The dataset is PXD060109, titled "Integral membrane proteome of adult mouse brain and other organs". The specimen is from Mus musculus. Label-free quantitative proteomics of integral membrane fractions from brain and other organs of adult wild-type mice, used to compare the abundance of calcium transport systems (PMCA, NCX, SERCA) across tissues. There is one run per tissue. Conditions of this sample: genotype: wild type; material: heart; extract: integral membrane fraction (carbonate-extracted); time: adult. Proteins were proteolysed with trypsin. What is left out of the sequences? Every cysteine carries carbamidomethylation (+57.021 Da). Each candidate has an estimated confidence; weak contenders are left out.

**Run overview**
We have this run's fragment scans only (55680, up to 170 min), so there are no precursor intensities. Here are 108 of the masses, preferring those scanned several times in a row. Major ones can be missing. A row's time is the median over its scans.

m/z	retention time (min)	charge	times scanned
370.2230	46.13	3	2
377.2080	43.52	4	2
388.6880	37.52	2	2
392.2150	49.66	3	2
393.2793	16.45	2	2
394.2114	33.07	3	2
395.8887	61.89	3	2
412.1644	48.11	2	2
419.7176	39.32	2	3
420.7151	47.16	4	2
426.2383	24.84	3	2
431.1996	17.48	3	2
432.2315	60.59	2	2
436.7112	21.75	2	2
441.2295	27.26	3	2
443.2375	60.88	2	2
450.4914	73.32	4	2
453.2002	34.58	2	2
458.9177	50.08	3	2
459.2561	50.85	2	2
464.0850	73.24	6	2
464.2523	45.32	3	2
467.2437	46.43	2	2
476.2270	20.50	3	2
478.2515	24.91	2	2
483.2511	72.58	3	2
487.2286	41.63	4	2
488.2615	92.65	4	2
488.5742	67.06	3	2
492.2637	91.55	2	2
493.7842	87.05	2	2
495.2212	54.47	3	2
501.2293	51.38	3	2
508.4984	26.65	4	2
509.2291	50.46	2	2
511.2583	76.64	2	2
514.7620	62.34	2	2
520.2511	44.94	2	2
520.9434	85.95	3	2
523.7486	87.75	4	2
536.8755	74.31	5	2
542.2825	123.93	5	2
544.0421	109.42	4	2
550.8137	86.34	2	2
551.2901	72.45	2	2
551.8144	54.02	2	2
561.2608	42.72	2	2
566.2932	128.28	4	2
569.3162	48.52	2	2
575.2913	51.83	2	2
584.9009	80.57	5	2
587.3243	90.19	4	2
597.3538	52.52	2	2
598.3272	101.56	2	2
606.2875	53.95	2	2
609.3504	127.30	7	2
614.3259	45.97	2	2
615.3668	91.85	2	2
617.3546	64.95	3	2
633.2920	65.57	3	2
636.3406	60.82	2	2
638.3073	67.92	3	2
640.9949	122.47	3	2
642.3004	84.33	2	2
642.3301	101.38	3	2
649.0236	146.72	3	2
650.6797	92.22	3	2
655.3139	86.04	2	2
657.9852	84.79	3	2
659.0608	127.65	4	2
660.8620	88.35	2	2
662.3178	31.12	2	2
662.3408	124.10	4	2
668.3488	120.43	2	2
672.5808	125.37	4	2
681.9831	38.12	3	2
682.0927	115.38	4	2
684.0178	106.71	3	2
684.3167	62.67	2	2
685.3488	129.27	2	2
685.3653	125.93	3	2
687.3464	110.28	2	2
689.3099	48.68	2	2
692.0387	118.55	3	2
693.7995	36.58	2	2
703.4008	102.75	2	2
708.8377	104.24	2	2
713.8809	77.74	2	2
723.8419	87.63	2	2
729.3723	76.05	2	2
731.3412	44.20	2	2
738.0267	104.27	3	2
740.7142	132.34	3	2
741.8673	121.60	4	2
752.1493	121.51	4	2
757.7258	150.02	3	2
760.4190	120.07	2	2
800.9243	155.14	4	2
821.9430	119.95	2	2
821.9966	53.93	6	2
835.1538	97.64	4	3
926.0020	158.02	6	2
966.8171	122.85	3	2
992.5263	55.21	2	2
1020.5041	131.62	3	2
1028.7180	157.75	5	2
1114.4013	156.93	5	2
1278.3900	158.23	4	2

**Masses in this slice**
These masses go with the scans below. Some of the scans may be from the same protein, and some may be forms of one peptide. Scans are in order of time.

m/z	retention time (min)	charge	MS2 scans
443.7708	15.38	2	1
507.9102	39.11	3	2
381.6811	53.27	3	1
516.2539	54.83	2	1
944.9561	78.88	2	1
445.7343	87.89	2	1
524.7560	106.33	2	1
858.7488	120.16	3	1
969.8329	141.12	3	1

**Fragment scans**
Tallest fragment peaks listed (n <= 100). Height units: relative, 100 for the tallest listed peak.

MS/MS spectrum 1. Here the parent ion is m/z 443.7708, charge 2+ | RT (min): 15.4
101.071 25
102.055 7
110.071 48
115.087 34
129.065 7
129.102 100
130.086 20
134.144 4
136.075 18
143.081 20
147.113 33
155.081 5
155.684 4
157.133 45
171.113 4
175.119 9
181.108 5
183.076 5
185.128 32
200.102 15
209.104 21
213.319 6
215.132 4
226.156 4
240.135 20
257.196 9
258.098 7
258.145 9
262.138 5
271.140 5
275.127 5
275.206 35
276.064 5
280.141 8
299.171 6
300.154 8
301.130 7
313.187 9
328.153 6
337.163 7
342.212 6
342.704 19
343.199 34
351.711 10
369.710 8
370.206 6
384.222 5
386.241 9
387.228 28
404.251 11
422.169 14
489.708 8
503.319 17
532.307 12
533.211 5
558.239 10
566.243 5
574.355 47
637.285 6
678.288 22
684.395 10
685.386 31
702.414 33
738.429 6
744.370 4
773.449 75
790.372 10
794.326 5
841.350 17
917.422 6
Best candidate: IAQAVEKK (prob. 0.99)
Assignments: 147.113 y1, 275.206 y2, 404.251 y3, 503.319 y4, 574.355 y5, 702.414 y6, 351.711 y6++, 773.449 y7, 387.228 y7++, 185.128 b2, 313.187 b3, 384.222 b4, 129.102 y1-H2O, 130.086 y1-NH3, 257.196 y2-H2O, 386.241 y3-H2O, 685.386 y6-NH3, 342.704 y6-H2O++, 343.199 y6-NH3++, 157.133 a2, 171.113 internal-AV, 200.102 internal-AQ, 240.135 internal-EK-H2O, 258.145 internal-EK, 271.140 internal-AQA, 299.171 internal-QAV, 300.154 internal-AVE, 370.206 internal-AQAV, 101.071 immonium Q, 102.055 immonium E

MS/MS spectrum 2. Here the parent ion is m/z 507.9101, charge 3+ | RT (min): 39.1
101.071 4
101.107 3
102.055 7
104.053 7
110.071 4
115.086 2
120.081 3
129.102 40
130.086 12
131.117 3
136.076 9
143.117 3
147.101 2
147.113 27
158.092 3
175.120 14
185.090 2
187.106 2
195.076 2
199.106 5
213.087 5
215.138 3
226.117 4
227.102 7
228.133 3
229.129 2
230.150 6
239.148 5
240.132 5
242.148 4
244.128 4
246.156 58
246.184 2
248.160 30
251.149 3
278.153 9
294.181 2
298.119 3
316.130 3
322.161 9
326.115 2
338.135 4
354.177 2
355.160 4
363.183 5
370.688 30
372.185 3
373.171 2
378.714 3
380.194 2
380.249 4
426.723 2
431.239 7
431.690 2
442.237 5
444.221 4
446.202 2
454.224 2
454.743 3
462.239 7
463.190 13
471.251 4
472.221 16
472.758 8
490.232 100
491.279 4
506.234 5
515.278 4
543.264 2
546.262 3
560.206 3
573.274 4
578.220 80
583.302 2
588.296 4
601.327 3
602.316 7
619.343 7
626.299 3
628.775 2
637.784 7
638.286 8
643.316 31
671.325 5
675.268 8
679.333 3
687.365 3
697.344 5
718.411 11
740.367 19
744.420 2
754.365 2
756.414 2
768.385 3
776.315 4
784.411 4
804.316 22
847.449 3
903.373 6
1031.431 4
Best candidate: [+27.9949]-RYDDPEVQKDTK (prob. 0.75)
Assignments: 147.113 y1, 248.160 y2, 363.183 y3, 491.279 y4, 619.343 y5, 718.411 y6, 847.449 y7, 472.758 y8++, 463.190 b3, 578.220 b4, 675.268 b5, 338.135 b5++, 804.316 b6, 903.373 b7, 1031.431 b8, 637.784 b10++, 129.102 y1-H2O, 130.086 y1-NH3, 230.150 y2-H2O, 601.327 y5-H2O, 602.316 y5-NH3, 560.206 b4-H2O, 628.775 b10-H2O++, 776.315 a6, 372.185 internal-QKD, 471.251 internal-VQKD, 697.344 internal-PEVQKD, 101.071 immonium Q, 101.107 immonium K, 102.055 immonium E, 136.076 immonium Y, 638.286 b10++ M+1

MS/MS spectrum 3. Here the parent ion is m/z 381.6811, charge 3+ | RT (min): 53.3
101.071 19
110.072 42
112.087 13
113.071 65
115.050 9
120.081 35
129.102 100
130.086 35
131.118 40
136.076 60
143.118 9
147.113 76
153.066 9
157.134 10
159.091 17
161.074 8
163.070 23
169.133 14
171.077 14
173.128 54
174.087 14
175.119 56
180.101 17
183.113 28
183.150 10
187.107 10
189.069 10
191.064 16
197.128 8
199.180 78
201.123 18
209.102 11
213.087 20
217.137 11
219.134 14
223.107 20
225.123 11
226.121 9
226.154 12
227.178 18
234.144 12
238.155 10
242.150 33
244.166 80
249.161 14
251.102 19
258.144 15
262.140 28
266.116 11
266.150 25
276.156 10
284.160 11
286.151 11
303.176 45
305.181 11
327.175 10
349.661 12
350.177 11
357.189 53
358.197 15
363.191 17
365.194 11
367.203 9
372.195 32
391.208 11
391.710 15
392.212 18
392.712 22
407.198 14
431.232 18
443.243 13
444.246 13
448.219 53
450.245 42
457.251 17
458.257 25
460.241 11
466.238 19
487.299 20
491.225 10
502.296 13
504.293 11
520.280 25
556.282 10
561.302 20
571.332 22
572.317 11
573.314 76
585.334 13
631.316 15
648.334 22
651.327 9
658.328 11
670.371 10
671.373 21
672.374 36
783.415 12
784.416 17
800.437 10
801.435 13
Best candidate: not identified

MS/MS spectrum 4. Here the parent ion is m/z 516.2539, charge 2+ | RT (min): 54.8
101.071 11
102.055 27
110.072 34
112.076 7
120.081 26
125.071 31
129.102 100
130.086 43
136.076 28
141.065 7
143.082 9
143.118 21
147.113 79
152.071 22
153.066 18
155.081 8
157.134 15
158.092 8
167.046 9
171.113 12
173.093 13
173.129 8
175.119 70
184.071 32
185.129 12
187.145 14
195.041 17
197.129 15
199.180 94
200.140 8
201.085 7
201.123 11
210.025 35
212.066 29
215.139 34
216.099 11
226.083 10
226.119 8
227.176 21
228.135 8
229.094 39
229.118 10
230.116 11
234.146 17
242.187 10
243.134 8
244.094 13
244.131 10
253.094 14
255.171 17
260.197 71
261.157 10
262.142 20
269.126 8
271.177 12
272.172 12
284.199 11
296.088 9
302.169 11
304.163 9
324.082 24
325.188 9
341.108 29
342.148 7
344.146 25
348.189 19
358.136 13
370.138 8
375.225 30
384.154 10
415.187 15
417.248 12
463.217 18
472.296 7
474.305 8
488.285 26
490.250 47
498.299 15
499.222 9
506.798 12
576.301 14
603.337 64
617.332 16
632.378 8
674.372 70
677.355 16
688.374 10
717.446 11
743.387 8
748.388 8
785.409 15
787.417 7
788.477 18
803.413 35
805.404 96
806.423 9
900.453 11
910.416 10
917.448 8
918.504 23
Best candidate: NNEALDDLK (prob. 0.99)
Assignments: 147.113 y1, 260.197 y2, 375.225 y3, 490.250 y4, 603.337 y5, 302.169 y5++, 674.372 y6, 803.413 y7, 917.448 y8, 229.094 b2, 358.136 b3, 129.102 y1-H2O, 130.086 y1-NH3, 242.187 y2-H2O, 785.409 y7-H2O, 212.066 b2-NH3, 341.108 b3-NH3, 344.146 internal-LDD, 102.055 immonium E

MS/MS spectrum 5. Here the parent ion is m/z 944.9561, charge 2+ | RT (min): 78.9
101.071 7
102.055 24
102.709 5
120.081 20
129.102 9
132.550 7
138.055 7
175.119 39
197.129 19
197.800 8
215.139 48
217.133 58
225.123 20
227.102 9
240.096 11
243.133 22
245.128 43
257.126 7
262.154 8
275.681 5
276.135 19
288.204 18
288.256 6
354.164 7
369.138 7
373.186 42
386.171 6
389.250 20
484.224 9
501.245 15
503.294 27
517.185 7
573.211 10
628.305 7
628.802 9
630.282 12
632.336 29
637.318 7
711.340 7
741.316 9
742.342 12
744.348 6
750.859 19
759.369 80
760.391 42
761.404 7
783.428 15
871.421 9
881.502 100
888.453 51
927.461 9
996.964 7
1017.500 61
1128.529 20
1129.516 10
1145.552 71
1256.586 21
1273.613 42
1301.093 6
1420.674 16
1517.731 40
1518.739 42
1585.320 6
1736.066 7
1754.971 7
Best candidate: ELEPFQQEQQENTIR (prob. 0.99)
Assignments: 175.119 y1, 288.204 y2, 389.250 y3, 503.294 y4, 632.336 y5, 760.391 y6, 888.453 y7, 1017.500 y8, 1145.552 y9, 1273.613 y10, 1420.674 y11, 1517.731 y12, 759.369 y12++, 243.133 b2, 744.348 b6, 1129.516 b9, 871.421 y7-NH3, 1128.529 y9-NH3, 1256.586 y10-NH3, 628.305 y10-H2O++, 628.802 y10-NH3++, 750.859 y12-NH3++, 225.123 b2-H2O, 354.164 b3-H2O, 102.055 a1, 215.139 a2, 217.133 internal-PF-CO, 227.102 internal-EP, 245.128 internal-PF, 257.126 internal-QQ, 276.135 internal-FQ, 373.186 internal-PFQ, 501.245 internal-PFQQ, 101.071 immonium Q, 120.081 immonium F, 1518.739 y12 M+1

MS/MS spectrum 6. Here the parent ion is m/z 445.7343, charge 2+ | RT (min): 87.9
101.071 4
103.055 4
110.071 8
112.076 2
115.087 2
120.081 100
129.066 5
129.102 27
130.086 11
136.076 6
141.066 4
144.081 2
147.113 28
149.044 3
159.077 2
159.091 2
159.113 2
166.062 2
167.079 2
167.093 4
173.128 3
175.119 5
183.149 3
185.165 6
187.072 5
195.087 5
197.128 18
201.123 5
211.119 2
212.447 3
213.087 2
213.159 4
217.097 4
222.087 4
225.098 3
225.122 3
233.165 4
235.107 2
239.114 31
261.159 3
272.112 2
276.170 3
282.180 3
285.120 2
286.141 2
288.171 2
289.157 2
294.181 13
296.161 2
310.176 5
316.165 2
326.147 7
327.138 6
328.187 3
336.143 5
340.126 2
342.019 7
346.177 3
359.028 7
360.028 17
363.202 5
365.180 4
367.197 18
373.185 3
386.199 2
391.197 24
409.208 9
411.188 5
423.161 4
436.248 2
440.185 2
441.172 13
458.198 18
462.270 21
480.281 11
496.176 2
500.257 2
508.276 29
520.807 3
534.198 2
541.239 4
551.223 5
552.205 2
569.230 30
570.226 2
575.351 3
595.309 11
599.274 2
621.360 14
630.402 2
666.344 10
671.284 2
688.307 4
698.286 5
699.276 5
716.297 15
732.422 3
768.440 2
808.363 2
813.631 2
Best candidate: [-17.0265]-QLADIGYK (prob. 0.99)
Assignments: 147.113 y1, 310.176 y2, 367.197 y3, 480.281 y4, 595.309 y5, 666.344 y6, 225.122 b2, 296.161 b3, 411.188 b4, 129.102 y1-H2O, 130.086 y1-NH3, 462.270 y4-H2O, 197.128 a2, 101.071 immonium Q, 136.076 immonium Y

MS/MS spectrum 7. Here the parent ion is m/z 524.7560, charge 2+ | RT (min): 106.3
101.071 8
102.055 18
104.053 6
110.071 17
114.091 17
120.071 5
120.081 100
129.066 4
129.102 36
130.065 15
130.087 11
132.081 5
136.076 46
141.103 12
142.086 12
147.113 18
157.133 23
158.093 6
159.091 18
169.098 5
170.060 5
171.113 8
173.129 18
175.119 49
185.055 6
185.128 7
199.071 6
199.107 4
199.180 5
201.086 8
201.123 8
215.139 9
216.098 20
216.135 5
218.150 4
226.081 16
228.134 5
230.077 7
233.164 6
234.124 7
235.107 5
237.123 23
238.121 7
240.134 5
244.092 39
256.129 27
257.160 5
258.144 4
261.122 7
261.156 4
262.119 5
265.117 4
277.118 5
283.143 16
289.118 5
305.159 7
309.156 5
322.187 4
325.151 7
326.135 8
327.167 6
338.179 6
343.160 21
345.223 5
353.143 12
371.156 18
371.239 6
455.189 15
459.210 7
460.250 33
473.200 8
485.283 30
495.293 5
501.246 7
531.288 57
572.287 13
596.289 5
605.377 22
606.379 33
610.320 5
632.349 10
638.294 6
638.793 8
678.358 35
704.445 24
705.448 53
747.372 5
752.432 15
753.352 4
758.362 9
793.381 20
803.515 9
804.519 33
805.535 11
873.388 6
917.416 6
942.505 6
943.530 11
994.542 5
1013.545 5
Best candidate: TGPDGEVAFR (prob. 0.90)
Assignments: 175.119 y1, 322.187 y2, 678.358 y6, 793.381 y7, 256.129 b3, 371.156 b4, 158.093 y1-NH3, 305.159 y2-NH3, 238.121 b3-H2O, 353.143 b4-H2O, 228.134 a3, 102.055 immonium E, 120.081 immonium F
Probably mixed in: NEVVGLIFR, charge 2, m/z 523.80; its peaks: 244.092 b2, 343.160 b3, 605.377 y5, 704.445 y6, 803.515 y7

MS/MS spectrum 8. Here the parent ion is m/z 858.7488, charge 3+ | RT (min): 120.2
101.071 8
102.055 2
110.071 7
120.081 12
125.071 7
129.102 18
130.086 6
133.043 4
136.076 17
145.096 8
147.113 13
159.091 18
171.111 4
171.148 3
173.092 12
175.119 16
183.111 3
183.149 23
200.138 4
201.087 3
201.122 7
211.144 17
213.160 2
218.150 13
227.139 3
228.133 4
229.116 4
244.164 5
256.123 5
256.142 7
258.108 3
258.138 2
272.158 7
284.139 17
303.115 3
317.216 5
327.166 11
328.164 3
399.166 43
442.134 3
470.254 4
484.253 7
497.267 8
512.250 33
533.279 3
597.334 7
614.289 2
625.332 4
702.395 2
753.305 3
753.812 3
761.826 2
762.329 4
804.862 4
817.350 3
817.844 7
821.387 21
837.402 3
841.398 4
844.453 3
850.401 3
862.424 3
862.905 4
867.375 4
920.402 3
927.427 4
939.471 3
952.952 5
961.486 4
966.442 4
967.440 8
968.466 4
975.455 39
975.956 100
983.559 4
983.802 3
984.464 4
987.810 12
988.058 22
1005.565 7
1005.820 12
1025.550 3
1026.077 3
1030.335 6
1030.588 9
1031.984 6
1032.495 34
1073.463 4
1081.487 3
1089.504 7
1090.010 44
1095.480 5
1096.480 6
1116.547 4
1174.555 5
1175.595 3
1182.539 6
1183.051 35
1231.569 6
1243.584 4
Best candidate: no reliable match

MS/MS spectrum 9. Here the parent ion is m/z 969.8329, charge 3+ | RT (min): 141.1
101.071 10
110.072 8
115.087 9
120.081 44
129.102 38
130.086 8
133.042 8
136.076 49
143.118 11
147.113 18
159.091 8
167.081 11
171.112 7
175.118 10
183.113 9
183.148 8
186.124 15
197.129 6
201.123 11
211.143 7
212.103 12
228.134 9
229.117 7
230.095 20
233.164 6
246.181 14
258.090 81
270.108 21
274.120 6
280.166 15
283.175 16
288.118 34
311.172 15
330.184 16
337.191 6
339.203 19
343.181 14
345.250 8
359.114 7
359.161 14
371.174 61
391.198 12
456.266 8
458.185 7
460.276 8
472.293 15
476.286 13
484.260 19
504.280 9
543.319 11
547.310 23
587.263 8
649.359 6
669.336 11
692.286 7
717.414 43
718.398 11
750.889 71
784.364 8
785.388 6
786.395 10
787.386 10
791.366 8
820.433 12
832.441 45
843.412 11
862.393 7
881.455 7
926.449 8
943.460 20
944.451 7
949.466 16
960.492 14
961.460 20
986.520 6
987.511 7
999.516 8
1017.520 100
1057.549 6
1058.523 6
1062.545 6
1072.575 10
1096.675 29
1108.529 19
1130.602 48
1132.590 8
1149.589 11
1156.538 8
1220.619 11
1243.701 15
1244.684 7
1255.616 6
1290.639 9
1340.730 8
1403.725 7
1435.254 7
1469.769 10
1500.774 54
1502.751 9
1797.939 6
Best candidate: GLYGINEDVFLSVPCILGQN[+0.9840]GISDVVK (prob. 0.98)
Assignments: 147.113 y1, 246.181 y2, 345.250 y3, 460.276 y4, 547.310 y5, 717.414 y7, 832.441 y8, 960.492 y9, 1017.520 y10, 1130.602 y11, 1243.701 y12, 1403.725 y13, 1500.774 y14, 750.889 y14++, 171.112 b2, 391.198 b4, 504.280 b5, 862.393 b8, 961.460 b9, 1108.529 b10, 129.102 y1-H2O, 130.086 y1-NH3, 999.516 y10-H2O, 943.460 b9-H2O, 1290.639 b12-H2O, 143.118 a2, 476.286 a5, 183.113 internal-LS-H2O, 197.129 internal-VP, 201.123 internal-LS, 228.134 internal-IN, 230.095 internal-PC-CO, 258.090 internal-PC, 274.120 internal-CI, 371.174 internal-PCI, 458.185 internal-NEDV, 484.260 internal-PCIL, 669.336 internal-PCILGQ, 101.071 immonium Q, 120.081 immonium F, 133.042 immonium C(cam), 136.076 immonium Y

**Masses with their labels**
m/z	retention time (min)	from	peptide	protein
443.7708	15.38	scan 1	IAQAVEKK	Eno3
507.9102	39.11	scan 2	[+27.9949]-RYDDPEVQKDTK (uncertain)	Hspa9, if the peptide is right
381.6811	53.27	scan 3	unknown	-
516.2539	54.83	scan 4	NNEALDDLK	Lnpk
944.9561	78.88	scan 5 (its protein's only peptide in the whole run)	ELEPFQQEQQENTIR	Tnfrsf14 (rests on one peptide)
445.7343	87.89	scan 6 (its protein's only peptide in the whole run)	[-17.0265]-QLADIGYK	Cox14 (rests on one peptide)
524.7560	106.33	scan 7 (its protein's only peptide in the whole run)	TGPDGEVAFR	Igfn1 (rests on one peptide)
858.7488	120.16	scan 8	unknown	-
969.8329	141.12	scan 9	GLYGINEDVFLSVPCILGQN[+0.9840]GISDVVK	Ldha